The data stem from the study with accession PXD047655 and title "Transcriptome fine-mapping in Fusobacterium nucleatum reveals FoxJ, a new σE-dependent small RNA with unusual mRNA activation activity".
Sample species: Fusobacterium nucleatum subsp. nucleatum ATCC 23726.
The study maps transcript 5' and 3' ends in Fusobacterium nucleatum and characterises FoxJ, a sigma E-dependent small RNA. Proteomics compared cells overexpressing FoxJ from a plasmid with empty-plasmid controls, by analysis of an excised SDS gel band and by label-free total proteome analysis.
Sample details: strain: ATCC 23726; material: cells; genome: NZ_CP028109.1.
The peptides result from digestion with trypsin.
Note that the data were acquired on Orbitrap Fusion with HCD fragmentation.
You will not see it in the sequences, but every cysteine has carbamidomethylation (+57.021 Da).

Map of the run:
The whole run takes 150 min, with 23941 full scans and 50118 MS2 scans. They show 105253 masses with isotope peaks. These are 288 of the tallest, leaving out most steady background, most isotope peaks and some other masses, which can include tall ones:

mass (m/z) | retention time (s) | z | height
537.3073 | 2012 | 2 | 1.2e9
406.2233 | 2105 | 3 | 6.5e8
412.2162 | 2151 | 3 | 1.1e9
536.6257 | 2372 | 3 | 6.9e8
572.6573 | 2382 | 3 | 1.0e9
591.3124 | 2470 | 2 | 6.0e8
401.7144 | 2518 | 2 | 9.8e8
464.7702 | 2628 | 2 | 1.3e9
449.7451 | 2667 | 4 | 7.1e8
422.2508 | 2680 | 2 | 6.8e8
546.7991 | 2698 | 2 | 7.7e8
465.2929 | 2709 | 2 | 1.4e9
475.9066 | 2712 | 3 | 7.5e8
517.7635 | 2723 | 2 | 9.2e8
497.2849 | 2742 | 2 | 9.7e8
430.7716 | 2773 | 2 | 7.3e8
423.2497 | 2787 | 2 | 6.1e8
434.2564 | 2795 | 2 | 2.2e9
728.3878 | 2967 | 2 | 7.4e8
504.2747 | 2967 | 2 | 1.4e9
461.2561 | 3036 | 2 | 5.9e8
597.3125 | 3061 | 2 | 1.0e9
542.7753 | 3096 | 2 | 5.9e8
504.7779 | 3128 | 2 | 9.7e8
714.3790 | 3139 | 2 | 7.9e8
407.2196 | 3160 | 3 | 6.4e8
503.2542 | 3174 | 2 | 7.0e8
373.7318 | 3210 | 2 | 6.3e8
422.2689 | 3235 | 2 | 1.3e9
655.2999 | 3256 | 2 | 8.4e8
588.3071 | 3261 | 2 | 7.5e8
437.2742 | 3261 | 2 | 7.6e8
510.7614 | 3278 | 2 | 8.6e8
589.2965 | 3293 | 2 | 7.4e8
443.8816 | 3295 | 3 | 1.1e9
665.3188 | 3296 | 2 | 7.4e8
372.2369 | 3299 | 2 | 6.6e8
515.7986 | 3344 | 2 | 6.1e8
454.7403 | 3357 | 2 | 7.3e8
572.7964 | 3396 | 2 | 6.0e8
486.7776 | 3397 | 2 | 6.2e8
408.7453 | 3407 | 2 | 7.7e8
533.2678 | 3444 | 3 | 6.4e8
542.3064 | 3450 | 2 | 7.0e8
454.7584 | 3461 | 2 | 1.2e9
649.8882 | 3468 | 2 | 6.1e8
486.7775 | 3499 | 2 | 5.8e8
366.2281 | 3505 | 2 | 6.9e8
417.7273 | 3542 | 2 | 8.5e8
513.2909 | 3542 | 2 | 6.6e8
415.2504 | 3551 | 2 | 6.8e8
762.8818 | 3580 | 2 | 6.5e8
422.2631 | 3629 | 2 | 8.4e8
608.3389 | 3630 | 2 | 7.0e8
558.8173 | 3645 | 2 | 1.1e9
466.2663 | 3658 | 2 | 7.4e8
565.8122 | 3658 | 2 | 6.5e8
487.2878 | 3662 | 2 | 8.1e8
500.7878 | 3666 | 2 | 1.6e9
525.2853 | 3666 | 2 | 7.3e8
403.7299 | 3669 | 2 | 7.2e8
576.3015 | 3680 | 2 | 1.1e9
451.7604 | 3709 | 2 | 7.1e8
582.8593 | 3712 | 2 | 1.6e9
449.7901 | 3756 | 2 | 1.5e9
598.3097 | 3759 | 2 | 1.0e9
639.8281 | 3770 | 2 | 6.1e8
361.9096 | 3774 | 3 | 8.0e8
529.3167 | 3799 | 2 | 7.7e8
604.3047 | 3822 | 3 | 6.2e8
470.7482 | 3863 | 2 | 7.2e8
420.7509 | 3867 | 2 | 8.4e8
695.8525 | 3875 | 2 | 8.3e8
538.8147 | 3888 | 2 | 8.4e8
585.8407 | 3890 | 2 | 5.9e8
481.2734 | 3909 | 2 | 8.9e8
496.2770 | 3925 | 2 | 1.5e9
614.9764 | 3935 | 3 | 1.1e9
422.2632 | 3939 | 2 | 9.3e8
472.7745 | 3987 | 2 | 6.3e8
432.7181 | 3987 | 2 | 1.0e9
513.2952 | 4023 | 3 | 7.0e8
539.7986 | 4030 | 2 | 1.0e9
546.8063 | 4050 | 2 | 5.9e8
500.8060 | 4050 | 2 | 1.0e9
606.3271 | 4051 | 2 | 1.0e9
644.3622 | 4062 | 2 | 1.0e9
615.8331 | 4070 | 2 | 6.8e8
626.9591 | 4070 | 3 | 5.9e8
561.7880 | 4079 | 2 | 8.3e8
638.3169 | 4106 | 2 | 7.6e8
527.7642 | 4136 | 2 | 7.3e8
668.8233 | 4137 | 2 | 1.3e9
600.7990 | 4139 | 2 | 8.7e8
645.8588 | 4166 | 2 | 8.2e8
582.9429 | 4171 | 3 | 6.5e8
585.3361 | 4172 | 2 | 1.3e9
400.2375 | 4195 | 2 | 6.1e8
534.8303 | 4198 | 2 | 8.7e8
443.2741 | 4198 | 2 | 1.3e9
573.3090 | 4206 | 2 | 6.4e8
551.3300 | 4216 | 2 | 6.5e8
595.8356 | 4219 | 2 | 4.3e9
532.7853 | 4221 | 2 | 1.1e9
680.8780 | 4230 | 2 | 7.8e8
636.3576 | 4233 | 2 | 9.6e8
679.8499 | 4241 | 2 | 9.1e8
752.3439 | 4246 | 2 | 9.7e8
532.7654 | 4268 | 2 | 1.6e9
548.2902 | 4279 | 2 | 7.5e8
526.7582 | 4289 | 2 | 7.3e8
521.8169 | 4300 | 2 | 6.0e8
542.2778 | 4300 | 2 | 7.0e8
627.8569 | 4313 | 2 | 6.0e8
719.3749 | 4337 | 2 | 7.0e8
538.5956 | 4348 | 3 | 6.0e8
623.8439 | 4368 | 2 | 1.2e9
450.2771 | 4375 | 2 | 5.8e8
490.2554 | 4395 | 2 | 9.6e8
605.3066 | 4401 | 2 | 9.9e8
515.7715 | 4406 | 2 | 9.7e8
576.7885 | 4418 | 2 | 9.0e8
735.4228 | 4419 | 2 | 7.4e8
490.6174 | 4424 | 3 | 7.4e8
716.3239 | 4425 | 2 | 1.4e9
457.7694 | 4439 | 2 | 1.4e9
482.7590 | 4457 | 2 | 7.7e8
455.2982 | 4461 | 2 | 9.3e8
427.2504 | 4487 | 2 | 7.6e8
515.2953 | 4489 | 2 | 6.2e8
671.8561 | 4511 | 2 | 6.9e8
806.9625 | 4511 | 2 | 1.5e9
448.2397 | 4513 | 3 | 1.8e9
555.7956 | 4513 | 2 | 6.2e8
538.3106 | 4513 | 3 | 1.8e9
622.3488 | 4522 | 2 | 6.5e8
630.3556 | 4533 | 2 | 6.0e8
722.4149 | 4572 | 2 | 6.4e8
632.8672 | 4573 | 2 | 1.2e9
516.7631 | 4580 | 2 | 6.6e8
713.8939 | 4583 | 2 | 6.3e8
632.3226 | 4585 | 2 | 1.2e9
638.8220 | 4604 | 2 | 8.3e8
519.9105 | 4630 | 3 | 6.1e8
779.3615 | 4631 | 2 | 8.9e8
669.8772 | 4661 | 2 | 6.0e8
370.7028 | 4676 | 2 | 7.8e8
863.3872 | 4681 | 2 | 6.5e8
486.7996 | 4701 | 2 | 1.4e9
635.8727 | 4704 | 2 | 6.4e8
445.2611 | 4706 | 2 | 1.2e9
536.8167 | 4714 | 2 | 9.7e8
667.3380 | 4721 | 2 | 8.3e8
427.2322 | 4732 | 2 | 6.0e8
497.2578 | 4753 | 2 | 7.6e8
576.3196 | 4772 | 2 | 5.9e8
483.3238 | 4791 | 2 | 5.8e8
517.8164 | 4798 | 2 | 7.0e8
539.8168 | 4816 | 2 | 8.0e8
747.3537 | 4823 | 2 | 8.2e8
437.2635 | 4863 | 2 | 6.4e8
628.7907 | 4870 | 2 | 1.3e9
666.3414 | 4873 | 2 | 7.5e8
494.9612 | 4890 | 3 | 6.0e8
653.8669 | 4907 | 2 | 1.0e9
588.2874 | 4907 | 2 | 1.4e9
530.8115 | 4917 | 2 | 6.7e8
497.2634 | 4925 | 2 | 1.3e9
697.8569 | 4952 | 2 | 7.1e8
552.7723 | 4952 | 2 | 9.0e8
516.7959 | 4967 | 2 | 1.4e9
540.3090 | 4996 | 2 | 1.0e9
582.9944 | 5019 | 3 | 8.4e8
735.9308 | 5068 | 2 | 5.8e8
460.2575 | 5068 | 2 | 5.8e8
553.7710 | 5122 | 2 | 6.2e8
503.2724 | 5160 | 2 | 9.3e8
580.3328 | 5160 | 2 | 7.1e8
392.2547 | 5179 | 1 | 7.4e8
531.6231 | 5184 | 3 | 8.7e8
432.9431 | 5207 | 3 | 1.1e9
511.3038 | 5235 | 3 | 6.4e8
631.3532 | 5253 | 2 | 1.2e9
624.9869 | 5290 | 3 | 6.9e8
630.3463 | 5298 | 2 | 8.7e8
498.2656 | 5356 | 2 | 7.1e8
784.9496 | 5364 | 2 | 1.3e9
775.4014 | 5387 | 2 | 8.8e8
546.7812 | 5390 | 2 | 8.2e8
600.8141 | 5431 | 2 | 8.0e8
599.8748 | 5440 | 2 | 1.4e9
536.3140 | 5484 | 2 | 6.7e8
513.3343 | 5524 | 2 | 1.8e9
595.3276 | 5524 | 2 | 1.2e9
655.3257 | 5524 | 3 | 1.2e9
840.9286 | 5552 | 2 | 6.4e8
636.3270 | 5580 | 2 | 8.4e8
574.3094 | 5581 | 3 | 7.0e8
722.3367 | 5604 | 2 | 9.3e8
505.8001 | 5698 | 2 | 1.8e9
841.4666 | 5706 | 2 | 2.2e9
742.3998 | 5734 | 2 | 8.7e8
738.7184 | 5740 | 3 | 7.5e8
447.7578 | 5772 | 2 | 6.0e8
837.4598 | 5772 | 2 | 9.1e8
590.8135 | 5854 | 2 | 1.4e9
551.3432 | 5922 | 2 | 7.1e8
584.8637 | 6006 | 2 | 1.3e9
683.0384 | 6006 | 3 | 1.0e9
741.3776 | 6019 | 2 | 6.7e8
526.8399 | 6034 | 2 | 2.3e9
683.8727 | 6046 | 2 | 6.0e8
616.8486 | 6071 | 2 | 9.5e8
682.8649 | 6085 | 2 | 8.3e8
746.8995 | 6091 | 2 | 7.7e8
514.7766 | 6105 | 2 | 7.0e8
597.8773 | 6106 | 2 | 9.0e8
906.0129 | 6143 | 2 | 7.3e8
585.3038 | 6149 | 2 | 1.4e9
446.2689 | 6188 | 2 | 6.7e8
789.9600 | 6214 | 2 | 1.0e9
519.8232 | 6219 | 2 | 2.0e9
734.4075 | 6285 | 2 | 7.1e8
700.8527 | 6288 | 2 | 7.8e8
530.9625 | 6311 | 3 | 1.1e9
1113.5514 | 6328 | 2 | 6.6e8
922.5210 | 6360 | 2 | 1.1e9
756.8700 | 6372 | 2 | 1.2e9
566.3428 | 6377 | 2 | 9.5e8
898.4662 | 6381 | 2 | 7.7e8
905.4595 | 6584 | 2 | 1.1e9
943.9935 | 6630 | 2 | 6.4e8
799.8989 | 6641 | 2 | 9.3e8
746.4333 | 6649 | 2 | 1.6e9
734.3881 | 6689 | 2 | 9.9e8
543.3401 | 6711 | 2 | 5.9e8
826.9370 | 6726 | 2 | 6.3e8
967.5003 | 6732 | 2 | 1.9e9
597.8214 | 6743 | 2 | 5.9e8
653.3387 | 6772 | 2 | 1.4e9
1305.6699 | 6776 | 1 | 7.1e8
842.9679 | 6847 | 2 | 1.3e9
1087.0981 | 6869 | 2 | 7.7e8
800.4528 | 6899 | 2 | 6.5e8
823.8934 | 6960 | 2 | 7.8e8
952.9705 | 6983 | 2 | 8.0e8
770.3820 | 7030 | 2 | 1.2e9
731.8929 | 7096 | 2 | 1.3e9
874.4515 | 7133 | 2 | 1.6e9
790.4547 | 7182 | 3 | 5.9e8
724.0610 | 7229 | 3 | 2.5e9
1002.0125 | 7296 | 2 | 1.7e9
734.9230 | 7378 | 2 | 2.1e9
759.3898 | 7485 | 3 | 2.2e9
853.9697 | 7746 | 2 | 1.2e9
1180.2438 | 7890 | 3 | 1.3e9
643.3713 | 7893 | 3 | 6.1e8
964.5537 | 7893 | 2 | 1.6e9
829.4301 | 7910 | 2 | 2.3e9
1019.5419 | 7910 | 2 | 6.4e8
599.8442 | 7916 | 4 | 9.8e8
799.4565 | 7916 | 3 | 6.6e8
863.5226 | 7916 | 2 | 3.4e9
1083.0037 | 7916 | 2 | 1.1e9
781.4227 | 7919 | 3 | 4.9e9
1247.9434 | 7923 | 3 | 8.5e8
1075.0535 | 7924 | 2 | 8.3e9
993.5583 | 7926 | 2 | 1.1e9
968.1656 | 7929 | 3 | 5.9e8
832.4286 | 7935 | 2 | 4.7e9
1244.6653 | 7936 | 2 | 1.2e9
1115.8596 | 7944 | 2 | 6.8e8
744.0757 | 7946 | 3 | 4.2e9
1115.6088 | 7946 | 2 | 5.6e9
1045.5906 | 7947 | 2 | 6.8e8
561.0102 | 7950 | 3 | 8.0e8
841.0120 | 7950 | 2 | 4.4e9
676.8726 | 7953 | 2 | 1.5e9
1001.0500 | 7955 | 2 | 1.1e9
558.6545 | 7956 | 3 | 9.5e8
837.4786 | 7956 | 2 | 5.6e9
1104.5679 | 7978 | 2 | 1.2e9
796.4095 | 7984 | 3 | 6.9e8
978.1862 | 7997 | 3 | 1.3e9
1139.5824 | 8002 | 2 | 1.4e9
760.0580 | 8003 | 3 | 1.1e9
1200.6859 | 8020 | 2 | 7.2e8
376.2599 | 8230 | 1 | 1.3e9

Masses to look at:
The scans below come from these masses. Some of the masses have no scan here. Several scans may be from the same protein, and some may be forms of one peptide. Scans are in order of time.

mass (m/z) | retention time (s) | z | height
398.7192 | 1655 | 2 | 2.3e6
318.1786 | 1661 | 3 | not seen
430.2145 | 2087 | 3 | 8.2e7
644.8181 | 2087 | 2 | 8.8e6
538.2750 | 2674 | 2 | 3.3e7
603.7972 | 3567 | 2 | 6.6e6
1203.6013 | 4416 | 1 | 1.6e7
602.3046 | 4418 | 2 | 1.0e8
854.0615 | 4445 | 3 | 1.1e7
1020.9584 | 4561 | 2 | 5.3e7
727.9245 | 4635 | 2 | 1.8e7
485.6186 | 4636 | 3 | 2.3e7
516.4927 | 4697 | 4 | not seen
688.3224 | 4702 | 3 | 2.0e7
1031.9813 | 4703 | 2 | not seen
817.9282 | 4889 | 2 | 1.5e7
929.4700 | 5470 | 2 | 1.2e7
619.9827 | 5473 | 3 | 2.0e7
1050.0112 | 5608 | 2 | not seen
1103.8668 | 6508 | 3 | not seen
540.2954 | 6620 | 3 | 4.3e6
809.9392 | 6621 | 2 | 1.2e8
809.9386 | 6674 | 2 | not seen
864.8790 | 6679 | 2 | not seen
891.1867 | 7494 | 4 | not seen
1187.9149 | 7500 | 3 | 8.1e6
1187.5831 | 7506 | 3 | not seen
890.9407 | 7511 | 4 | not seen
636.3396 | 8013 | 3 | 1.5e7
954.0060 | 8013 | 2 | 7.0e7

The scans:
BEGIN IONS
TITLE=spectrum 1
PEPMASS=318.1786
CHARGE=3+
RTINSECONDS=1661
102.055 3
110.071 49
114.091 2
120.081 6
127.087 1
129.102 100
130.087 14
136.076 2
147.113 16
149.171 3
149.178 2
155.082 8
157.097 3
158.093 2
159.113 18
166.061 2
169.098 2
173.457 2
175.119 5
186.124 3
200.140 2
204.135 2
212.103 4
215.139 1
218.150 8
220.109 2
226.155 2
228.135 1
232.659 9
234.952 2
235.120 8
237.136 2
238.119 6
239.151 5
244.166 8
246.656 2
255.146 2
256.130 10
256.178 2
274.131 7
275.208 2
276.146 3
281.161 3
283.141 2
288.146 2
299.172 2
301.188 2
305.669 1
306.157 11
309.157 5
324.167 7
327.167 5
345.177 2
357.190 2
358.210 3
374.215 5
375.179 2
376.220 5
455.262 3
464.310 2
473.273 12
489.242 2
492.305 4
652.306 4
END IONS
Suggested sequence: GVSVHPGTAK
ID confidence: very high
Source protein: Peptidase T (pepT, P58794)
Identified fragments: y1 = 147.113, y2 = 218.150, y4 = 376.220, y5 = 473.273, y6(2+) = 305.669, y7(3+) = 237.136, y9(3+) = 299.172, b2 = 157.097, y1-17 = 130.087, y2-18 = 200.140, y3-18 = 301.188, y4-18 = 358.210, y5-18 = 455.262, y5-18(2+) = 228.135, a2 = 129.102, internal-PG-28 = 127.087, internal-PG = 155.082, internal-HP = 235.120, internal-PGT-18 = 238.119, internal-PGT = 256.130, internal-SVH-18 = 306.157, internal-SVH = 324.167, internal-PGTA = 327.167, imm. H = 110.071

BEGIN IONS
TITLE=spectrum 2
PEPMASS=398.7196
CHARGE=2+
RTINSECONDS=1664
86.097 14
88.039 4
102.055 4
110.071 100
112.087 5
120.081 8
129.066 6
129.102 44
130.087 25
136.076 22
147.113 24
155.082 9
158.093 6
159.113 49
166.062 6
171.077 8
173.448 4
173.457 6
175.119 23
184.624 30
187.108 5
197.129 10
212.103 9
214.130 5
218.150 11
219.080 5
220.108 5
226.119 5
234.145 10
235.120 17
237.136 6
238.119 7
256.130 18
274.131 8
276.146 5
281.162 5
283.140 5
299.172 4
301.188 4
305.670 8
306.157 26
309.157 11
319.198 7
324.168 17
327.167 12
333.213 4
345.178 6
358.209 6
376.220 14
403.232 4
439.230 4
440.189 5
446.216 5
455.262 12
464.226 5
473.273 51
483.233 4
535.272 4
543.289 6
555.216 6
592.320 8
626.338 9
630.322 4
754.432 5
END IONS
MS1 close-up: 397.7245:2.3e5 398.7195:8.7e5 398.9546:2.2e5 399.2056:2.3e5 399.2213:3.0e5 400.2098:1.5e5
Against scan 1, this peptide measures about 156.09 Da lighter. Recurring here: that scan's y1, y2, y4, y5 and y6(2+).
Suggested sequence: SVHPGTAK
ID confidence: very high
Source protein: Peptidase T (pepT, P58794)
Identified fragments: y1 = 147.113, y2 = 218.150, y3 = 319.198, y4 = 376.220, y5 = 473.273, y6(2+) = 305.670, b2 = 187.108, b3 = 324.168, y1-18 = 129.102, y1-17 = 130.087, y3-18 = 301.188, y4-18 = 358.209, y5-18 = 455.262, y6-18 = 592.320, b3-18 = 306.157, a2 = 159.113, internal-PG = 155.082, internal-HP = 235.120, internal-VH = 237.136, internal-PGT-18 = 238.119, internal-PGT = 256.130, internal-PGTA = 327.167, imm. H = 110.071

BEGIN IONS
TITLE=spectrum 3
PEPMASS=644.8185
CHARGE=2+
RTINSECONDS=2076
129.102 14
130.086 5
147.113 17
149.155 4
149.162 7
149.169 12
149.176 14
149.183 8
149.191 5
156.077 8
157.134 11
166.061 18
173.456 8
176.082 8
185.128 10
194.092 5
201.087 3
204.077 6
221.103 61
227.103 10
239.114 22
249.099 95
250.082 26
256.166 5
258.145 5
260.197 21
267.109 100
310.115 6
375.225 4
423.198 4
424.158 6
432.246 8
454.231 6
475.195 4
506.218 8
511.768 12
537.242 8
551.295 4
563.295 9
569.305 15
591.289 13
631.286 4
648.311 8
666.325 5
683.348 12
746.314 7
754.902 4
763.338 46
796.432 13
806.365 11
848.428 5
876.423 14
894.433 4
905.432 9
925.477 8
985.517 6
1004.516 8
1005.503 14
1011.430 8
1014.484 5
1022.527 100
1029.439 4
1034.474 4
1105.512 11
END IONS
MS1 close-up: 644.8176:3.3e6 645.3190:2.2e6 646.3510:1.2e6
Suggested sequence: EHPEINHGDIK
ID confidence: very high
Source protein: a variant or close relative of Peptidase T (pepT, P58794)
Identified fragments: y1 = 147.113, y2 = 260.197, y3 = 375.225, y4 = 432.246, y5 = 569.305, y6 = 683.348, y7 = 796.432, y8 = 925.477, y9 = 1022.527, y9(2+) = 511.768, b2 = 267.109, b9 = 1029.439, y1-18 = 129.102, y1-17 = 130.086, y5-18 = 551.295, y6-17 = 666.325, y8-18(2+) = 454.231, y9-18 = 1004.516, y9-17 = 1005.503, b2-18 = 249.099, b4-18 = 475.195, b9-18 = 1011.430, b9-18(2+) = 506.218, a2 = 239.114, internal-PE = 227.103, internal-HGD = 310.115, internal-HGDI = 423.198, internal-NHGD = 424.158, internal-PEINH = 591.289, internal-PEINHG = 648.311

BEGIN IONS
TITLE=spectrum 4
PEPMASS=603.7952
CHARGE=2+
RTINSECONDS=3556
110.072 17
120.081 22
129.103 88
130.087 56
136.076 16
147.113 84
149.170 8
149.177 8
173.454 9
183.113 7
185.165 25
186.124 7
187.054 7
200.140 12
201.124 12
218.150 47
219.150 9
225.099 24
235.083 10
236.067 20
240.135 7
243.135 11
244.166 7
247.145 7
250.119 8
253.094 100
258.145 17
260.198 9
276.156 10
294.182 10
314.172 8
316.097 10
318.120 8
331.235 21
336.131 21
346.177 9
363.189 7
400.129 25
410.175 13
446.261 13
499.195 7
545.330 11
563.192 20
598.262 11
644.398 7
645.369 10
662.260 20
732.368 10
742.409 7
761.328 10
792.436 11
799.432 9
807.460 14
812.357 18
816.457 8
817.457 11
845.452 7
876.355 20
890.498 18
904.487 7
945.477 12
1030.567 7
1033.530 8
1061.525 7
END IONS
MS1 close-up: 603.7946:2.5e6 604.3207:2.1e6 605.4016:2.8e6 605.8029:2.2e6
Suggested sequence: DHM[+15.9949]YVVDIAK
ID confidence: very high
Source protein: Peptidase T (pepT, P58794)
Identified fragments: y1 = 147.113, y2 = 218.150, y3 = 331.235, y4 = 446.261, y5 = 545.330, y6 = 644.398, y7 = 807.460, b2 = 253.094, b3 = 400.129, b4 = 563.192, b5 = 662.260, b6 = 761.328, b7 = 876.355, y1-18 = 129.103, y1-17 = 130.087, y2-18 = 200.140, y2-17 = 201.124, y8-64 = 890.498, b2-18 = 235.083, b3-64 = 336.131, b4-64 = 499.195, b5-64 = 598.262, b7-64 = 812.357, a2 = 225.099, internal-VVD = 314.172, internal-M[+15.9949]YV = 410.175, imm. H = 110.072, imm. Y = 136.076

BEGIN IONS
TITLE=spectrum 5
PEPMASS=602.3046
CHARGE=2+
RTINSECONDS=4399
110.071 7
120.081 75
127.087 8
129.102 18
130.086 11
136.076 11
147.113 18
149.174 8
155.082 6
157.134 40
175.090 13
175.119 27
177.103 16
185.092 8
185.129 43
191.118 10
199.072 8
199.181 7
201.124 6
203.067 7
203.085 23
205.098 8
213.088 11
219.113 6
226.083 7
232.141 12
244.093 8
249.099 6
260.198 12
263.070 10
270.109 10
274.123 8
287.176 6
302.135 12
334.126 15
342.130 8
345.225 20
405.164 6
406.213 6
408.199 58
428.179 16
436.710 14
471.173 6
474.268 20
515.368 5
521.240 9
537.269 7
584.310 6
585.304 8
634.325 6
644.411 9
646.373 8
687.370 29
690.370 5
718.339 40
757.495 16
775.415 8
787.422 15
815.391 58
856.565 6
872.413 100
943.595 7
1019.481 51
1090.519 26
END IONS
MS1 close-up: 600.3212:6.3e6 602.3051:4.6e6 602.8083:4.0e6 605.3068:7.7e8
Suggested sequence: IAFGPDEEIGR
ID confidence: very high
Source protein: Peptidase T (pepT, P58794)
Identified fragments: y1 = 175.119, y2 = 232.141, y3 = 345.225, y4 = 474.268, y6 = 718.339, y7 = 815.391, y7(2+) = 408.199, y8 = 872.413, y8(2+) = 436.710, y9 = 1019.481, y10 = 1090.519, b2 = 185.129, y5-18 = 585.304, a2 = 157.134, internal-GP-28 = 127.087, internal-GP = 155.082, internal-FG-28 = 177.103, internal-PD-28 = 185.092, internal-AF-28 = 191.118, internal-FG = 205.098, internal-PD = 213.088, internal-AF = 219.113, internal-GPD = 270.109, internal-PDE = 342.130, internal-PDEE = 471.173, imm. F = 120.081

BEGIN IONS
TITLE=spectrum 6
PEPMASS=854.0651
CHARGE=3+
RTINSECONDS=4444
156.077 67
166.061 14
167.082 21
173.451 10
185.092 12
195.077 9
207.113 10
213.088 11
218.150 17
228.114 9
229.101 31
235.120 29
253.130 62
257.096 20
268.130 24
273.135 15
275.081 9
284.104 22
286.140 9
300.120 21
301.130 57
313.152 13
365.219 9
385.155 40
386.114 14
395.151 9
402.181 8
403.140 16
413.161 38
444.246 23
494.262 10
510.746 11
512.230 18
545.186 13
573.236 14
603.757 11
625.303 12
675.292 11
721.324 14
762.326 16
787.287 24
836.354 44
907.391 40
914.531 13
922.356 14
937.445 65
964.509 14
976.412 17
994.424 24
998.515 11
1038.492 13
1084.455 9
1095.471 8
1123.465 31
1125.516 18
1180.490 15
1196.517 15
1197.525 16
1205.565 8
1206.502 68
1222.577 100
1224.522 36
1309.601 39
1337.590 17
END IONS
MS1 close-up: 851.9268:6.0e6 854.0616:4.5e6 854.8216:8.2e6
Suggested sequence: FNTRSDDASETIPSTPSQMEFAK via the M+1 peak
ID confidence: very high
Source protein: Peptidase T (pepT, P58794)
Identified fragments: y2 = 218.150, y3 = 365.219, y4 = 494.262, y5 = 625.303, y5(2+) = 313.152, y8 = 937.445, y9 = 1038.492, y10 = 1125.516, y11 = 1222.577, b6 = 721.324, b7 = 836.354, b8 = 907.391, b9 = 994.424, b10 = 1123.465, b11 = 1224.522, b12 = 1337.590, y9-18(2+) = 510.746, b9-18 = 976.412, b11-18 = 1206.502, b11-18(2+) = 603.757, a10 = 1095.471, a11 = 1196.517, a12 = 1309.601, internal-PS-18 = 167.082, internal-PS = 185.092, internal-PST-18 = 268.130, internal-PST = 286.140, internal-PSQME = 573.236, a11 M+1 = 1197.525

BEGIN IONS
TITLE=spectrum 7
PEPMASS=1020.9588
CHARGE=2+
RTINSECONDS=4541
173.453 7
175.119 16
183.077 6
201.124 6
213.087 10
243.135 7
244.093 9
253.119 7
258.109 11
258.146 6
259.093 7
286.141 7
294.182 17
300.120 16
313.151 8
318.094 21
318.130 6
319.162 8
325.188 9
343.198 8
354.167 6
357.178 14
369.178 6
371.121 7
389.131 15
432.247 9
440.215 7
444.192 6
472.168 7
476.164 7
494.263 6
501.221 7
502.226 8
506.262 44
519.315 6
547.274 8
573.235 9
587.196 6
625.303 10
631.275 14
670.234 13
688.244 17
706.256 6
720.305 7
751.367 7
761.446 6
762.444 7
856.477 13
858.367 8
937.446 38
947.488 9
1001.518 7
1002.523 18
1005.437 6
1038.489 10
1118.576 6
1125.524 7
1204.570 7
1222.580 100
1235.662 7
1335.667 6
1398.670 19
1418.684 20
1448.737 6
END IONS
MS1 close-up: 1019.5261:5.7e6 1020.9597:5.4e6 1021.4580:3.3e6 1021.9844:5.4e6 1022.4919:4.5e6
Suggested sequence: SDDASETIPSTPSQMEFAK
ID confidence: very high
Source protein: Peptidase T (pepT, P58794)
Identified fragments: y4 = 494.263, y5 = 625.303, y8 = 937.446, y9 = 1038.489, y10 = 1125.524, y11 = 1222.580, y12 = 1335.667, b3 = 318.094, b4 = 389.131, b5 = 476.164, b7 = 706.256, y2-17 = 201.124, y11-18 = 1204.570, b4-18 = 371.121, b6-18 = 587.196, b7-18 = 688.244, internal-PST = 286.141, internal-SET-18 = 300.120, internal-PSQ = 313.151, internal-SET = 318.130, internal-PSQM = 444.192, internal-PSQME = 573.235, internal-PSQMEF = 720.305

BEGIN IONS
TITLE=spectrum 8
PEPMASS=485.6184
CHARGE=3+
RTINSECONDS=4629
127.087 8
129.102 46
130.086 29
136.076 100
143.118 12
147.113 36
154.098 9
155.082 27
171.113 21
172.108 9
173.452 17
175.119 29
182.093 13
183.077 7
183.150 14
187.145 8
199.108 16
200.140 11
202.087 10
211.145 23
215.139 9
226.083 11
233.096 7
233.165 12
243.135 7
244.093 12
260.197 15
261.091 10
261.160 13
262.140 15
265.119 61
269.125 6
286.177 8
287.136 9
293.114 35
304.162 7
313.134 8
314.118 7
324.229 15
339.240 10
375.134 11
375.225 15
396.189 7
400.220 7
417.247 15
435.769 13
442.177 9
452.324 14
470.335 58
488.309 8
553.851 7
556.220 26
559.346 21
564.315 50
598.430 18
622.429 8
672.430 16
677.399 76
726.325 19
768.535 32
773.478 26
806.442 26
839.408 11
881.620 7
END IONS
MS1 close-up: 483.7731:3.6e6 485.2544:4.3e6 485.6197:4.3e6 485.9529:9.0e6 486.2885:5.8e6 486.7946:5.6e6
Suggested sequence: QAMENLGIKPLIK
ID confidence: very high
Source protein: Peptidase T (pepT, P58794)
Identified fragments: y1 = 147.113, y2 = 260.197, y3(2+) = 187.145, y4 = 470.335, y5 = 598.430, y7 = 768.535, y8 = 881.620, y1-18 = 129.102, y1-17 = 130.086, y4-18 = 452.324, y10-18(2+) = 553.851, b2-18 = 182.093, b2-17 = 183.077, b3-18 = 313.134, b3-17 = 314.118, b4-18 = 442.177, b5-18 = 556.220, b7-18 = 726.325, b8-18 = 839.408, a2 = 172.108, internal-PLI = 324.229, internal-IKP = 339.240, internal-MEN = 375.134
Further peaks fit a co-eluting peptide: YEIFIER, charge 2, m/z 485.26; its peaks: y1 = 175.119, b2 = 293.114, y2 = 304.162, y3 = 417.247, y4 = 564.315, y5 = 677.399, y6 = 806.442

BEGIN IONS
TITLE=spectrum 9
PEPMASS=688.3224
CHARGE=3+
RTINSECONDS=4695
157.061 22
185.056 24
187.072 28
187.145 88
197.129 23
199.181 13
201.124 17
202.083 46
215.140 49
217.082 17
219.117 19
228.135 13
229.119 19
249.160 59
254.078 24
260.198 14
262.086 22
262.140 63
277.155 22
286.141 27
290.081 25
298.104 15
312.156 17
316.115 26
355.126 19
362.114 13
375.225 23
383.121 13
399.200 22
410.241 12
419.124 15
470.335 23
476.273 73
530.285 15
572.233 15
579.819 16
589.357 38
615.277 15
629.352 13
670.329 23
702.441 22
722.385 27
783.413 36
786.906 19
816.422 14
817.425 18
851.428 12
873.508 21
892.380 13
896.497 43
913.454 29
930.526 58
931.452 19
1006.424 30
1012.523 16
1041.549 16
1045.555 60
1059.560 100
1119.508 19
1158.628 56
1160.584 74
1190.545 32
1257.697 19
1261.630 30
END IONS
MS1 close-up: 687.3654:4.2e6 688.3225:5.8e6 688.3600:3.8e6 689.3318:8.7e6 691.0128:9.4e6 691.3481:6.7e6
Suggested sequence: SNCEEGEVVYIIRDHDK
ID confidence: very high
Source protein: Peptidase T (pepT, P58794)
Identified fragments: y2 = 262.140, y3 = 399.200, y5 = 670.329, y6 = 783.413, y7 = 896.497, y8 = 1059.560, y8(2+) = 530.285, y9 = 1158.628, y9(2+) = 579.819, y10 = 1257.697, y10(2+) = 629.352, y12(2+) = 722.385, y13(2+) = 786.906, y14(2+) = 851.428, y15(2+) = 931.452, b2 = 202.083, b3 = 362.114, y8-18 = 1041.549, b2-17 = 185.056, internal-GEV = 286.141, internal-EEG-18 = 298.104, internal-EEG = 316.115, internal-CEE = 419.124
Further peaks fit a co-eluting peptide: LTDDGGNLLTLDK, charge 2, m/z 687.86; its peaks: b2 = 215.140, y3 = 375.225, y4 = 476.273, y5 = 589.357, y6 = 702.441, y8 = 873.508, y9 = 930.526, y10 = 1045.555, y11 = 1160.584, y12 = 1261.630

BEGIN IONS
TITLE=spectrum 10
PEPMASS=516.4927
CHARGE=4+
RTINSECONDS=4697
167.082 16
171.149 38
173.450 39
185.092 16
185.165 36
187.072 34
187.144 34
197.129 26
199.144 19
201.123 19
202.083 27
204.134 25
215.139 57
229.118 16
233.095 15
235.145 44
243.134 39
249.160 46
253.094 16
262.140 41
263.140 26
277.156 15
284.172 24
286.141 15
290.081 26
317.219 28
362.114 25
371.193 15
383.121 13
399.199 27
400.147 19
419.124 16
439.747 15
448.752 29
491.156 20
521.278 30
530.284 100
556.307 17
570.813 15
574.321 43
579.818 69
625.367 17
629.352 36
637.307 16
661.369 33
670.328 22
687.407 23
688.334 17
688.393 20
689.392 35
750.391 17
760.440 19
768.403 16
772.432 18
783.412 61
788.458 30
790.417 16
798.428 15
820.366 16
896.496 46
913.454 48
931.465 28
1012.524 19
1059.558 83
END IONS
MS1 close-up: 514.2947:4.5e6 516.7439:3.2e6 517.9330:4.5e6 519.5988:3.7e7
The same neutral mass as scan 9, at another charge and at about the same time. The peaks in common include scan 9's y3, y5, y6, y7, y8, y8(2+), y9(2+) and y10(2+).
Suggested sequence: SNCEEGEVVYIIRDHDK
ID confidence: very high
Source protein: Peptidase T (pepT, P58794)
Identified fragments: y2 = 262.140, y3 = 399.199, y5 = 670.328, y6 = 783.412, y7 = 896.496, y7(2+) = 448.752, y8 = 1059.558, y8(2+) = 530.284, y9(2+) = 579.818, y10(2+) = 629.352, b2 = 202.083, b3 = 362.114, b4 = 491.156, y7-18(2+) = 439.747, y8-18(2+) = 521.278, y9-18(2+) = 570.813, internal-GEV = 286.141, internal-CEE = 419.124

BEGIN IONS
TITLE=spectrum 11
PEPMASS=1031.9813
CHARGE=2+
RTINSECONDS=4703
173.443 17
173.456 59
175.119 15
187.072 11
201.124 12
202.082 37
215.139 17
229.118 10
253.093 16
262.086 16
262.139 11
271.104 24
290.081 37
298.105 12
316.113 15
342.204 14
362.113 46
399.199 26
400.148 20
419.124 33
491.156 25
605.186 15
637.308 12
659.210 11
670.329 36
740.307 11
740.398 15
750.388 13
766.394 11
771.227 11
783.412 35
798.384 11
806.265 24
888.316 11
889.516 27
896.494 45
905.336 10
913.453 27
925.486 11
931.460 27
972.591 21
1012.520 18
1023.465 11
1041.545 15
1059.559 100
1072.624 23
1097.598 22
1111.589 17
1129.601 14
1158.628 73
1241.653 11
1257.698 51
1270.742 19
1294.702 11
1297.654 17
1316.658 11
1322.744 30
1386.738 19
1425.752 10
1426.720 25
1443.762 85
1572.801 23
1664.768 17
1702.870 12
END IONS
The same neutral mass as scan 9, in a different charge state and at about the same time. The peaks in common include scan 9's y2, y3, y5, y6, y7, y8, y9 and y10.
Suggested sequence: SNCEEGEVVYIIRDHDK
ID confidence: very high
Source protein: Peptidase T (pepT, P58794)
Identified fragments: y2 = 262.139, y3 = 399.199, y5 = 670.329, y6 = 783.412, y7 = 896.494, y8 = 1059.559, y9 = 1158.628, y10 = 1257.698, y11 = 1386.738, y12 = 1443.762, y13 = 1572.801, b2 = 202.082, b3 = 362.113, b4 = 491.156, b7 = 806.265, b8 = 905.336, b14 = 1664.768, y8-18 = 1041.545, y12-18 = 1425.752, b6-18 = 659.210, p-17(2+) = 1023.465, internal-EG = 187.072, internal-EV-28 = 201.124, internal-EV = 229.118, internal-DH = 253.093, internal-CE-28 = 262.086, internal-CE = 290.081, internal-EEG-18 = 298.105, internal-EEG = 316.113, internal-CEE = 419.124

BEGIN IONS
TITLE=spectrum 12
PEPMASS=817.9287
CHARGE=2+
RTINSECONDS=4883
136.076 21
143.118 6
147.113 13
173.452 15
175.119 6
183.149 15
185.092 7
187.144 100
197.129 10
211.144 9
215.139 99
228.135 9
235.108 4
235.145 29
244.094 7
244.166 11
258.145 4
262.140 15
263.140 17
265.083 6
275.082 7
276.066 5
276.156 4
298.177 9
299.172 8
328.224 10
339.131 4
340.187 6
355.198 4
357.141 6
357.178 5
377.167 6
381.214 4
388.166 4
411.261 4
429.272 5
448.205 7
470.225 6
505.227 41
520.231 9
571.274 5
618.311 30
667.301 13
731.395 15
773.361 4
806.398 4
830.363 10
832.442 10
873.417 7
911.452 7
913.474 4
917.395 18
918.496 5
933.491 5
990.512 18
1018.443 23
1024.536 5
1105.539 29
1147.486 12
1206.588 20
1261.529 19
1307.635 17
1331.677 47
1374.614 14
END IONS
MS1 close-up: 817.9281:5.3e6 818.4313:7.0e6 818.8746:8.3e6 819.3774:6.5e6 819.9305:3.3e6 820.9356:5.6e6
Suggested sequence: TLITTDGTTLLGADDK
ID confidence: very high
Source protein: Peptidase T (pepT, P58794)
Identified fragments: y1 = 147.113, y2 = 262.140, y3 = 377.167, y4 = 448.205, y5 = 505.227, y6 = 618.311, y7 = 731.395, y8 = 832.442, y9 = 933.491, y10 = 990.512, y11 = 1105.539, y12 = 1206.588, y13 = 1307.635, b2 = 215.139, b3 = 328.224, b4 = 429.272, b2-18 = 197.129, b4-18 = 411.261, a2 = 187.144, internal-GAD = 244.094, internal-LGAD = 357.178

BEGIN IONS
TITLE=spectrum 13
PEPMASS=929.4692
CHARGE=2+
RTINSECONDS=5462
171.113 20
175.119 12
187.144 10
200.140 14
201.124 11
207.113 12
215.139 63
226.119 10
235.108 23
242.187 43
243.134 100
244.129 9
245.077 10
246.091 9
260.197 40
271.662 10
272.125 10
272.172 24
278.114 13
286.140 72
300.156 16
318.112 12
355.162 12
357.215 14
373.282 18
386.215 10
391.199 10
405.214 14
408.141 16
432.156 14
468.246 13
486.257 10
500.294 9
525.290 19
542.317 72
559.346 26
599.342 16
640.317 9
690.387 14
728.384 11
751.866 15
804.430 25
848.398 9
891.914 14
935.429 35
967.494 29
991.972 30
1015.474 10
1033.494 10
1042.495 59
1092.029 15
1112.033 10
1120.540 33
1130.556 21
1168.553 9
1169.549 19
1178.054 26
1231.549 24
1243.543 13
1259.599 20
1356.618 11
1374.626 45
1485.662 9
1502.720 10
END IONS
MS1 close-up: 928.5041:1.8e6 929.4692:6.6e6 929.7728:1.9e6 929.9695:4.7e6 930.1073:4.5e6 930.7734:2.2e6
Suggested sequence: LELKDEYYNMGEIIK
ID confidence: very high
Source protein: Peptidase T (pepT, P58794)
Identified fragments: y2 = 260.197, y3 = 373.282, y5 = 559.346, y6 = 690.387, y7 = 804.430, y8 = 967.494, y9 = 1130.556, y10 = 1259.599, y11 = 1374.626, y12 = 1502.720, y12(2+) = 751.866, b2 = 243.134, b5 = 599.342, b6 = 728.384, b9 = 1168.553, b11 = 1356.618, b12 = 1485.662, y2-18 = 242.187, y5-17 = 542.317, a2 = 215.139, internal-KD = 244.129, internal-DE = 245.077, internal-NM = 246.091, internal-YN = 278.114, internal-GEI = 300.156, internal-MGE = 318.112, internal-LKD = 357.215, internal-DEY = 408.141, internal-NMGE = 432.156, internal-ELKD = 486.257

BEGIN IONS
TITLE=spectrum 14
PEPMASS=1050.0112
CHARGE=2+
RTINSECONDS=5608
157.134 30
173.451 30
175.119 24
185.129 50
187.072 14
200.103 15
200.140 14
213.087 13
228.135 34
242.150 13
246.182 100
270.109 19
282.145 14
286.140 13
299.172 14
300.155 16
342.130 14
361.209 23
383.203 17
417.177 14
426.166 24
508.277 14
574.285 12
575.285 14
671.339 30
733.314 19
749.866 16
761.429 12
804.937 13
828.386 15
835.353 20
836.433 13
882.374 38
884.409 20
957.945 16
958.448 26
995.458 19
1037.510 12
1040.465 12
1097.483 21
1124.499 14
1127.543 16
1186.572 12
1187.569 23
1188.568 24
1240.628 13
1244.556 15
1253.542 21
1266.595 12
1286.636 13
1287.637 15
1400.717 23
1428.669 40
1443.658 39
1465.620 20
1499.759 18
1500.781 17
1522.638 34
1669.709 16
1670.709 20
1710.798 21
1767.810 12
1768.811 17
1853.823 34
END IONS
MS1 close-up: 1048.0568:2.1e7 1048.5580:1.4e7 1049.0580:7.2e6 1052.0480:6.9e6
Compared with scan 5, the neutral mass is about 895.41 Da heavier. Shared peaks include that scan's b2. Shifted by that mass, divided by the ion's charge: that scan's y2 to 1127.543 (y10 here), y3 to 1240.628 (y11 here), y7 to 1710.798 (y15 here), y8 to 1767.810 (y16 here), y8(2+) to 884.409 (y16(2+) here).
Suggested sequence: IAFGPDEEIGRGADYFDVK
ID confidence: very high
Source protein: Peptidase T (pepT, P58794)
Identified fragments: y2 = 246.182, y3 = 361.209, y4 = 508.277, y5 = 671.339, y10 = 1127.543, y11 = 1240.628, y13(2+) = 749.866, y15 = 1710.798, y16 = 1767.810, y16(2+) = 884.409, y17(2+) = 957.945, b2 = 185.129, b14 = 1428.669, b17 = 1853.823, a2 = 157.134, internal-GPD = 270.109, internal-EIG-18 = 282.145, internal-EIG = 300.155, internal-PDE = 342.130, internal-FGPD = 417.177, internal-DYF = 426.166, y17(2+) M+1 = 958.448, y16 M+1 = 1768.811

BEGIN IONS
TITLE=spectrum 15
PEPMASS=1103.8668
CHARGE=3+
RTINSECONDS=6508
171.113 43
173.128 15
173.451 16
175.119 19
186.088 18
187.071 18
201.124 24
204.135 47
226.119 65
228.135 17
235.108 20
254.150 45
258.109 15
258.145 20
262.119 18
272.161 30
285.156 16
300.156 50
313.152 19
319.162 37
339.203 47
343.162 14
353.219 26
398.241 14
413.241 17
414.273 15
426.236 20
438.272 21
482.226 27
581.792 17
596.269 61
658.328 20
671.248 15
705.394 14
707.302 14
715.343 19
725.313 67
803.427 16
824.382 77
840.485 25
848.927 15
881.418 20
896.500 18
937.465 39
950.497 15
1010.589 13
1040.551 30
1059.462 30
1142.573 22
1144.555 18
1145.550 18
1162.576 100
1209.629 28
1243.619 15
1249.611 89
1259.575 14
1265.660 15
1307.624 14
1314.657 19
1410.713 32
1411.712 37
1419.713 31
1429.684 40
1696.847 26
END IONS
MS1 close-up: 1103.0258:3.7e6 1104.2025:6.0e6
Suggested sequence: VATVGFIAHMDTADFNAEGISPQIVENYDGK
ID confidence: very high
Source protein: Peptidase T (pepT, P58794)
Identified fragments: y2 = 204.135, y3 = 319.162, y4 = 482.226, y5 = 596.269, y6 = 725.313, y7 = 824.382, y8 = 937.465, y10 = 1162.576, y10(2+) = 581.792, y11 = 1249.611, y13 = 1419.713, b2 = 171.113, b3 = 272.161, b9 = 896.500, b11 = 1142.573, b12 = 1243.619, b13 = 1314.657, b14 = 1429.684, b14(2+) = 715.343, b17(2+) = 881.418, y6-18 = 707.302, y10-17 = 1145.550, b3-18 = 254.150, b4-18 = 353.219, internal-TV-28 = 173.128, internal-NA = 186.088, internal-AD = 187.071, internal-TV = 201.124, internal-PQ = 226.119, internal-AEG = 258.109, internal-TVG = 258.145, internal-FN = 262.119, internal-EGI = 300.156, internal-SPQ = 313.152, internal-PQI = 339.203, internal-VEN = 343.162, internal-ISPQ = 426.236, internal-PQIV = 438.272

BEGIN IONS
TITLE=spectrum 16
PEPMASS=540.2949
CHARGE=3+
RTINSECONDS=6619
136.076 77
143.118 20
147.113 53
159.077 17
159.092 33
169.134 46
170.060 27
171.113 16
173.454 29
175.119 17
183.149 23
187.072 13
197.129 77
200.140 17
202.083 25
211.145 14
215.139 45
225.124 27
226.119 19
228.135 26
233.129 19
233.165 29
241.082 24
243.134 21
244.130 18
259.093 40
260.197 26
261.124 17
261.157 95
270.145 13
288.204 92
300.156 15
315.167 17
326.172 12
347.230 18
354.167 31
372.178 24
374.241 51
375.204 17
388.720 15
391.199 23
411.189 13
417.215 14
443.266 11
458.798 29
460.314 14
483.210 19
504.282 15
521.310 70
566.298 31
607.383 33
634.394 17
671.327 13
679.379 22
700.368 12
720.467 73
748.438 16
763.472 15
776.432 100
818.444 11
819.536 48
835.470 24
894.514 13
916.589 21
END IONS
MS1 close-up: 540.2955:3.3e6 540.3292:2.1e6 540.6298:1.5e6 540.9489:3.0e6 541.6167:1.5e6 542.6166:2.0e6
Suggested sequence: ELEELGLSNIFINK
ID confidence: very high
Source protein: Peptidase T (pepT, P58794)
Identified fragments: y1 = 147.113, y2 = 261.157, y3 = 374.241, y4 = 521.310, y5 = 634.394, y6 = 748.438, y7 = 835.470, b2 = 243.134, b3 = 372.178, b6 = 671.327, y2-17 = 244.130, y4-17 = 504.282, y7-17 = 818.444, b2-18 = 225.124, b3-18 = 354.167, b4-18 = 483.210, a2 = 215.139, internal-ELG = 300.156, internal-LSN = 315.167, internal-NIF = 375.204
Further peaks fit a co-eluting peptide: YPVIFLSLK, charge 2, m/z 540.33; its peaks: y2 = 260.197, b2 = 261.124, y3 = 347.230, y4 = 460.314, y5 = 607.383, y6 = 720.467, y7 = 819.536, y8 = 916.589

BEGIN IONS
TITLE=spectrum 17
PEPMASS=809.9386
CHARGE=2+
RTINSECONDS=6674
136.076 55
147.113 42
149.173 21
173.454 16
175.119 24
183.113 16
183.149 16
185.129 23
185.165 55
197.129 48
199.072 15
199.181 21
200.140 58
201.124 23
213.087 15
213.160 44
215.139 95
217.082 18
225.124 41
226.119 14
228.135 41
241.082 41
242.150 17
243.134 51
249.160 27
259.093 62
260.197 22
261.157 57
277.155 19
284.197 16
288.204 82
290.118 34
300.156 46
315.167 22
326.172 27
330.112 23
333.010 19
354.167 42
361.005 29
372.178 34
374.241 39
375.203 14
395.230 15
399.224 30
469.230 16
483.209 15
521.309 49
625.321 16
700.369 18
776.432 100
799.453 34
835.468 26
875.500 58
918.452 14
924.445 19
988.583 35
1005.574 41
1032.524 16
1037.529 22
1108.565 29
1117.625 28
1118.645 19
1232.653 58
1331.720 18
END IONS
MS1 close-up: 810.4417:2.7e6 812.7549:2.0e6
The same neutral mass as scan 16, in a different charge state. Shared peaks include that scan's b2, b3, y1, y2, y3, y4 and y7.
Suggested sequence: ELEELGLSNIFINK
ID confidence: very high
Source protein: Peptidase T (pepT, P58794)
Identified fragments: y1 = 147.113, y2 = 261.157, y3 = 374.241, y4 = 521.309, y7 = 835.468, y9 = 1005.574, b2 = 243.134, b3 = 372.178, b2-18 = 225.124, b3-18 = 354.167, b4-18 = 483.209, a2 = 215.139, internal-LGL = 284.197, internal-ELG = 300.156, internal-LSN = 315.167, internal-NIF = 375.203

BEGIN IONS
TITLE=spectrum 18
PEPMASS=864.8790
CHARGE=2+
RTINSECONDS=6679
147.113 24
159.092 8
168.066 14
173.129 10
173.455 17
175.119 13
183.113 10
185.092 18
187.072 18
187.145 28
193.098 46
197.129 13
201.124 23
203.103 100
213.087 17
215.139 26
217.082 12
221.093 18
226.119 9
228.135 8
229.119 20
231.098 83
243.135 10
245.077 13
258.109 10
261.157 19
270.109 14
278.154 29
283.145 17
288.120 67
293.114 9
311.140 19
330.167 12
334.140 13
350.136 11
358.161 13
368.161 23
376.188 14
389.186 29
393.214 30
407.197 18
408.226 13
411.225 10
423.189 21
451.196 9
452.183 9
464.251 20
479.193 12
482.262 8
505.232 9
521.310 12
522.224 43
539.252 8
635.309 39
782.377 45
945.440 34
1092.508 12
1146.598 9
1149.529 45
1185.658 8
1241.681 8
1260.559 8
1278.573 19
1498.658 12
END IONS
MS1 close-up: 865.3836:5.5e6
Suggested sequence: TEGYEGFYFLDEMK
ID confidence: very high
Source protein: Peptidase T (pepT, P58794)
Identified fragments: y1 = 147.113, y2 = 278.154, y3 = 407.197, y4 = 522.224, y5 = 635.309, y6 = 782.377, y7 = 945.440, y8 = 1092.508, y9 = 1149.529, y10 = 1278.573, y12 = 1498.658, b2 = 231.098, b3 = 288.120, y3-18 = 389.186, y10-18 = 1260.559, b2-18 = 213.087, b3-18 = 270.109, a2 = 203.103, internal-EG = 187.072, internal-GY-28 = 193.098, internal-LD-28 = 201.124, internal-DE-28 = 217.082, internal-GY = 221.093, internal-LD = 229.119, internal-DE = 245.077, internal-FY-28 = 283.145, internal-YE = 293.114, internal-FY = 311.140, internal-EGF = 334.140, internal-EGY = 350.136, internal-LDE = 358.161, internal-GFY = 368.161, internal-FLD = 376.188, internal-FLDE = 505.232, internal-YFLD = 539.252

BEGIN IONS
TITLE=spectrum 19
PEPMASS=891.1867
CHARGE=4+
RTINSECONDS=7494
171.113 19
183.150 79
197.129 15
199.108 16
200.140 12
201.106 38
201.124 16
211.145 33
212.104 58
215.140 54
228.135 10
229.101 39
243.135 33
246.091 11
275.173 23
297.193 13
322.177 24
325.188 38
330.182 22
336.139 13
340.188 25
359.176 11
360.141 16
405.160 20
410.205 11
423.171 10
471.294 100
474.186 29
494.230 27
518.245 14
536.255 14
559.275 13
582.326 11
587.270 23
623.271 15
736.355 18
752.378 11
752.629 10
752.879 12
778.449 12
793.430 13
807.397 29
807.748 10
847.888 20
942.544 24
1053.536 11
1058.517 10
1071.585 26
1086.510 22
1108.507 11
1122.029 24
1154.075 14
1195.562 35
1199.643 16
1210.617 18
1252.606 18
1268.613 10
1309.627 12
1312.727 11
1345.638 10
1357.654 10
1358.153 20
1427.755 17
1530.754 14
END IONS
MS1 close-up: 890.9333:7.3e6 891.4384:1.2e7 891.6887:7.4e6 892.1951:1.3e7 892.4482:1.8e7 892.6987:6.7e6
Suggested sequence: ISFMGLPTPNIFAGGENFHGKYEFVALESMEK via the M+1 peak
ID confidence: moderate
Next best: ISFMGLPTPN[+0.9840]IFAGGENFHGKYEFVALESMEK - very low
Deamidation and a 13C precursor both add about 1 Da.
Source protein: Peptidase T (pepT, P58794)
Identified fragments, taking the likeliest candidate: y4 = 494.230, y5 = 623.271, y6 = 736.355, y7 = 807.397, y9 = 1053.536, y11 = 1345.638, y13 = 1530.754, y19(2+) = 1086.510, y20(2+) = 1122.029, y21(2+) = 1195.562, y24(2+) = 1357.654, b2 = 201.124, b5 = 536.255, b3-18 = 330.182, b5-18 = 518.245, internal-PNI = 325.188, internal-FMG = 336.139, internal-PTPN = 410.205, internal-SFMG = 423.171, y24(2+) M+1 = 1358.153

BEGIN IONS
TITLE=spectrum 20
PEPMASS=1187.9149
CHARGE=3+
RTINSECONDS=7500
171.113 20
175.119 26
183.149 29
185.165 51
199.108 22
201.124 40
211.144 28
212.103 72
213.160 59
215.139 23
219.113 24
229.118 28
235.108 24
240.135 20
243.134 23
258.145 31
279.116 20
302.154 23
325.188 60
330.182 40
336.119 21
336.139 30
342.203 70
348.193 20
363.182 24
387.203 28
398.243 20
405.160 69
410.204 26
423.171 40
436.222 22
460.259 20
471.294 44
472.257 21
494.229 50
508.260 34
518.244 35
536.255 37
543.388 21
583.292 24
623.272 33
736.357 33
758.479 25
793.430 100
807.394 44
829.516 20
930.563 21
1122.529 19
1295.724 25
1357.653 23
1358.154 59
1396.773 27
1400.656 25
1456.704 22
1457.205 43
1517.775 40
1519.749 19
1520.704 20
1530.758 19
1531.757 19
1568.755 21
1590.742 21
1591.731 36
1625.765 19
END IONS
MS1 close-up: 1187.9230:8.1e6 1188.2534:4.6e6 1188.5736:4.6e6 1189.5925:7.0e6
Suggested sequence: ISFMGLPTPNIFAGGENFHGKYEFVALESMEK via the M+1 peak
ID confidence: moderate
Next best: ISFMGLPTPNIFAGGEN[+0.9840]FHGKYEFVALESMEK - very low
Deamidation and a 13C precursor both add about 1 Da.
Source protein: Peptidase T (pepT, P58794)
Identified fragments, taking the likeliest candidate: y4 = 494.229, y5 = 623.272, y6 = 736.357, y7 = 807.394, y13 = 1530.758, y24(2+) = 1357.653, y26(2+) = 1456.704, b2 = 201.124, b3 = 348.193, b5 = 536.255, y2-18 = 258.145, b3-18 = 330.182, b5-18 = 518.244, a5 = 508.260, internal-MGL = 302.154, internal-PNI = 325.188, internal-FMG = 336.139, internal-PTPN = 410.204, internal-SFMG = 423.171, internal-PNIF = 472.257, y24(2+) M+1 = 1358.154, y26(2+) M+1 = 1457.205, y13 M+1 = 1531.757

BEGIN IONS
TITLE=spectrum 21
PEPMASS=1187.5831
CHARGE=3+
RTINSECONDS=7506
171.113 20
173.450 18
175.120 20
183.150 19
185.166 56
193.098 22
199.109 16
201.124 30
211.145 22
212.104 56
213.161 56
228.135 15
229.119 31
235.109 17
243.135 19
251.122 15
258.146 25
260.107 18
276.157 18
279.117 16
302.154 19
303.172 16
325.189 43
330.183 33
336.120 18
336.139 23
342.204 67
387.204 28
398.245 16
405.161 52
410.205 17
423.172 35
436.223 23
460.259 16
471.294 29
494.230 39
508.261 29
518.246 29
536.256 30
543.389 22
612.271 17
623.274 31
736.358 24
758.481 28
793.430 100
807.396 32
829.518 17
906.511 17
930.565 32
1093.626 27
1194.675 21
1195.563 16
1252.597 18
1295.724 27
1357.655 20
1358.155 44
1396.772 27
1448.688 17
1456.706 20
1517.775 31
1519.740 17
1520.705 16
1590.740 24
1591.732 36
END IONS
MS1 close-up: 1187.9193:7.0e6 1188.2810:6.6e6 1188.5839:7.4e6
Suggested sequence: ISFMGLPTPNIFAGGENFHGKYEFVALESMEK
ID confidence: high
Source protein: Peptidase T (pepT, P58794)
Identified fragments: y2 = 276.157, y4 = 494.230, y5 = 623.274, y6 = 736.358, y7 = 807.396, y21(2+) = 1195.563, y24(2+) = 1357.655, y26(2+) = 1456.706, b2 = 201.124, b5 = 536.256, y2-18 = 258.146, b3-18 = 330.183, b5-18 = 518.246, a5 = 508.261, y24(2+) M+1 = 1358.155
Further peaks fit a co-eluting peptide: LVEMQSEGGAAGTVHGSLEAGALTTTYTASQGLLLK, charge 3, m/z 1187.94; its peaks: b2 = 213.161, b3 = 342.204, y5 = 543.389, y7 = 758.481, y8 = 829.518, y9 = 930.565, y10 = 1093.626, y11 = 1194.675, y12 = 1295.724, y13 = 1396.772

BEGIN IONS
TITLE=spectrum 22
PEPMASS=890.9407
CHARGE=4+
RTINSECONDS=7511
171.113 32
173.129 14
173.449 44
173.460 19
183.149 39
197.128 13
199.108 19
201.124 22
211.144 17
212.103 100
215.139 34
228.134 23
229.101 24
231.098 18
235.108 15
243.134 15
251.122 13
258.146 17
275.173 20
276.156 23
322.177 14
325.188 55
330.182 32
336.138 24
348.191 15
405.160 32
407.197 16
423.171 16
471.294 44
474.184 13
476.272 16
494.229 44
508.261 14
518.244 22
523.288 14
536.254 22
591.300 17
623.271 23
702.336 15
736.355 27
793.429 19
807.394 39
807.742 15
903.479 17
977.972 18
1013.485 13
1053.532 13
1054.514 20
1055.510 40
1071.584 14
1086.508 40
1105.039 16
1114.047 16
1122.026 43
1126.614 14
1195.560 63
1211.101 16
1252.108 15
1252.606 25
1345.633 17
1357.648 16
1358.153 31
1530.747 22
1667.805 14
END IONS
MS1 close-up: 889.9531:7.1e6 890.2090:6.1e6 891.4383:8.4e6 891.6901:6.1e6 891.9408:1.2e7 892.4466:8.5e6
Same neutral mass as scan 21, at another charge and at about the same time. Recurring here: that scan's b5, y2, y4, y5, y6, y7, y21(2+) and y24(2+).
Suggested sequence: ISFMGLPTPNIFAGGENFHGKYEFVALESMEK
ID confidence: very high
Source protein: Peptidase T (pepT, P58794)
Identified fragments: y2 = 276.156, y3 = 407.197, y4 = 494.229, y5 = 623.271, y6 = 736.355, y7 = 807.394, y9 = 1053.532, y11 = 1345.633, y13 = 1530.747, y14 = 1667.805, y19(2+) = 1086.508, y20(2+) = 1122.026, y21(2+) = 1195.560, y22(2+) = 1252.108, y24(2+) = 1357.648, b2 = 201.124, b3 = 348.191, b5 = 536.254, y2-18 = 258.146, b3-18 = 330.182, b5-18 = 518.244, a2 = 173.129, a5 = 508.261, internal-PNI = 325.188, internal-FMG = 336.138, internal-SFMG = 423.171, internal-PTPNI = 523.288, y22(2+) M+1 = 1252.606, y24(2+) M+1 = 1358.153

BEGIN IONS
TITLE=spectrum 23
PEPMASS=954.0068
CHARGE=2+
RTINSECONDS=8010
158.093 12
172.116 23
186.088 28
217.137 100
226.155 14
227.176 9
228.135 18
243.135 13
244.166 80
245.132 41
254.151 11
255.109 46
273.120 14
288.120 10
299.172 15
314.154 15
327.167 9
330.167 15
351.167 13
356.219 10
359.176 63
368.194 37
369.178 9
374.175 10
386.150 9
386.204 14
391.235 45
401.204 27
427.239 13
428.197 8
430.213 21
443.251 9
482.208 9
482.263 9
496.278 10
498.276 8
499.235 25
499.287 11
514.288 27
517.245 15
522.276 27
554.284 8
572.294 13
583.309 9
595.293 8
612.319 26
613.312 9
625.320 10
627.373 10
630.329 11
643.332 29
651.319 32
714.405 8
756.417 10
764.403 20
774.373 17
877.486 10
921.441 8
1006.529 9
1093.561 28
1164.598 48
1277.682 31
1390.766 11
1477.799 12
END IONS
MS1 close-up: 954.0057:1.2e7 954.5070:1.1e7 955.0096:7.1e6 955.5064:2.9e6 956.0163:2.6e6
Suggested sequence: MINASLIASEIIEMFPK
ID confidence: very high
Source protein: Peptidase T (pepT, P58794)
Identified fragments: y2 = 244.166, y3 = 391.235, y4 = 522.276, y5 = 651.319, y6 = 764.403, y7 = 877.486, y8 = 1006.529, y9 = 1093.561, y10 = 1164.598, y11 = 1277.682, y12 = 1390.766, y13 = 1477.799, b2 = 245.132, b3 = 359.176, b4 = 430.213, b5 = 517.245, b6 = 630.329, y2-18 = 226.155, b5-18 = 499.235, b6-18 = 612.319, a2 = 217.137, internal-NA-28 = 158.093, internal-NA = 186.088, internal-LI = 227.176, internal-IN = 228.135, internal-EI = 243.135, internal-NAS-18 = 255.109, internal-NAS = 273.120, internal-ASE = 288.120, internal-INA = 299.172, internal-SEI = 330.167, internal-EII = 356.219, internal-IEM = 374.175, internal-INAS = 386.204, internal-IASE = 401.204, internal-SEII = 443.251

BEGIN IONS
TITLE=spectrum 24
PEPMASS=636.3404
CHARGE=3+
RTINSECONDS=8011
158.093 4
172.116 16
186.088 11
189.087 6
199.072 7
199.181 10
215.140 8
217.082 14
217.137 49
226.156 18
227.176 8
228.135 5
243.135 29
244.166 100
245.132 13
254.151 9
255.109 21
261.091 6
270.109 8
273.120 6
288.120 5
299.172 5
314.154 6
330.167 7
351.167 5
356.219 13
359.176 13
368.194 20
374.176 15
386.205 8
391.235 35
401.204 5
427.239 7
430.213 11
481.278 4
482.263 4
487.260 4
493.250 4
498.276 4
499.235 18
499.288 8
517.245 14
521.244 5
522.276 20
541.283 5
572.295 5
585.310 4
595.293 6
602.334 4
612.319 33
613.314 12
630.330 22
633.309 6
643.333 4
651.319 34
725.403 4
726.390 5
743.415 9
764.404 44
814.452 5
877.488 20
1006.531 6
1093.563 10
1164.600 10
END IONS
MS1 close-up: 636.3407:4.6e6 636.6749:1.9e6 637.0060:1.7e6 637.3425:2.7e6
The same neutral mass as scan 23, in a different charge state and at about the same time. The peaks in common include scan 23's y3, y4, y5, y6, y7, y8, y9 and y10.
Suggested sequence: MINASLIASEIIEMFPK
ID confidence: very high
Source protein: Peptidase T (pepT, P58794)
Identified fragments: y2 = 244.166, y3 = 391.235, y4 = 522.276, y5 = 651.319, y6 = 764.404, y7 = 877.488, y8 = 1006.531, y9 = 1093.563, y10 = 1164.600, b2 = 245.132, b3 = 359.176, b4 = 430.213, b5 = 517.245, b6 = 630.330, b7 = 743.415, b8 = 814.452, y2-18 = 226.156, y5-18 = 633.309, b5-18 = 499.235, b6-18 = 612.319, b7-18 = 725.403, b7-17 = 726.390, a2 = 217.137, a6 = 602.334, internal-NA-28 = 158.093, internal-NA = 186.088, internal-SE-28 = 189.087, internal-SE-18 = 199.072, internal-LI-28 = 199.181, internal-EI-28 = 215.140, internal-SE = 217.082, internal-LI = 227.176, internal-IN = 228.135, internal-EI = 243.135, internal-NAS-18 = 255.109, internal-EM = 261.091, internal-ASE-18 = 270.109, internal-NAS = 273.120, internal-ASE = 288.120, internal-INA = 299.172, internal-SEI = 330.167, internal-EII = 356.219, internal-IEM = 374.176, internal-INAS = 386.205, internal-IASE = 401.204, internal-IIEM = 487.260, internal-IEMF = 521.244

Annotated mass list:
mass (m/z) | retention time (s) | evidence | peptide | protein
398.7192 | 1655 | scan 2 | SVHPGTAK | pepT
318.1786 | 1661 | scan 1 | GVSVHPGTAK | pepT
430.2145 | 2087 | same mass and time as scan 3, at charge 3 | EHPEINHGDIK | a variant or close relative of pepT
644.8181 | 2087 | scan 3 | EHPEINHGDIK | a variant or close relative of pepT
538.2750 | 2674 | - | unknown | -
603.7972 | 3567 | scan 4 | DHM[+15.9949]YVVDIAK | pepT
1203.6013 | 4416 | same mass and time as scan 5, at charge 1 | IAFGPDEEIGR | pepT
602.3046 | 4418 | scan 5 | IAFGPDEEIGR | pepT
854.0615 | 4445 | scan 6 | FNTRSDDASETIPSTPSQMEFAK via the M+1 peak | pepT
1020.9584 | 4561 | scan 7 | SDDASETIPSTPSQMEFAK | pepT
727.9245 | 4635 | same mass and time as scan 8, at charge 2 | QAMENLGIKPLIK | pepT
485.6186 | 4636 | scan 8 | QAMENLGIKPLIK | pepT
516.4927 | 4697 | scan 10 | SNCEEGEVVYIIRDHDK | pepT
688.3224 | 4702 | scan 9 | SNCEEGEVVYIIRDHDK | pepT
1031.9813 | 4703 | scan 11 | SNCEEGEVVYIIRDHDK | pepT
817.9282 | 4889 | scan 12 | TLITTDGTTLLGADDK | pepT
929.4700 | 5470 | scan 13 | LELKDEYYNMGEIIK | pepT
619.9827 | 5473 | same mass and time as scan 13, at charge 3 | LELKDEYYNMGEIIK | pepT
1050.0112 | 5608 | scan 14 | IAFGPDEEIGRGADYFDVK | pepT
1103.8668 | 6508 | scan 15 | VATVGFIAHMDTADFNAEGISPQIVENYDGK | pepT
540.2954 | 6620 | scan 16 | ELEELGLSNIFINK | pepT
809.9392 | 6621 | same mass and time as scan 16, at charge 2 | ELEELGLSNIFINK | pepT
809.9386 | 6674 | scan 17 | ELEELGLSNIFINK | pepT
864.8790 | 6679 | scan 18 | TEGYEGFYFLDEMK | pepT
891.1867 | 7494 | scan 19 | ISFMGLPTPNIFAGGENFHGKYEFVALESMEK via the M+1 peak (uncertain) | pepT
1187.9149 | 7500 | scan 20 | ISFMGLPTPNIFAGGENFHGKYEFVALESMEK via the M+1 peak (uncertain) | pepT
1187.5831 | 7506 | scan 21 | ISFMGLPTPNIFAGGENFHGKYEFVALESMEK | pepT
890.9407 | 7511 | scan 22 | ISFMGLPTPNIFAGGENFHGKYEFVALESMEK | pepT
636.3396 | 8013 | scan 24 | MINASLIASEIIEMFPK | pepT
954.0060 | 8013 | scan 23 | MINASLIASEIIEMFPK | pepT

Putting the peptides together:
- Scans 1, 2, 3, 4, 5, 6, 7, 8, 9, 10, 11, 12, 13, 14, 15, 16, 17, 18, 19, 20, 21, 22, 23 and 24: 17 peptides of Peptidase T (pepT, P58794) or of its close relatives.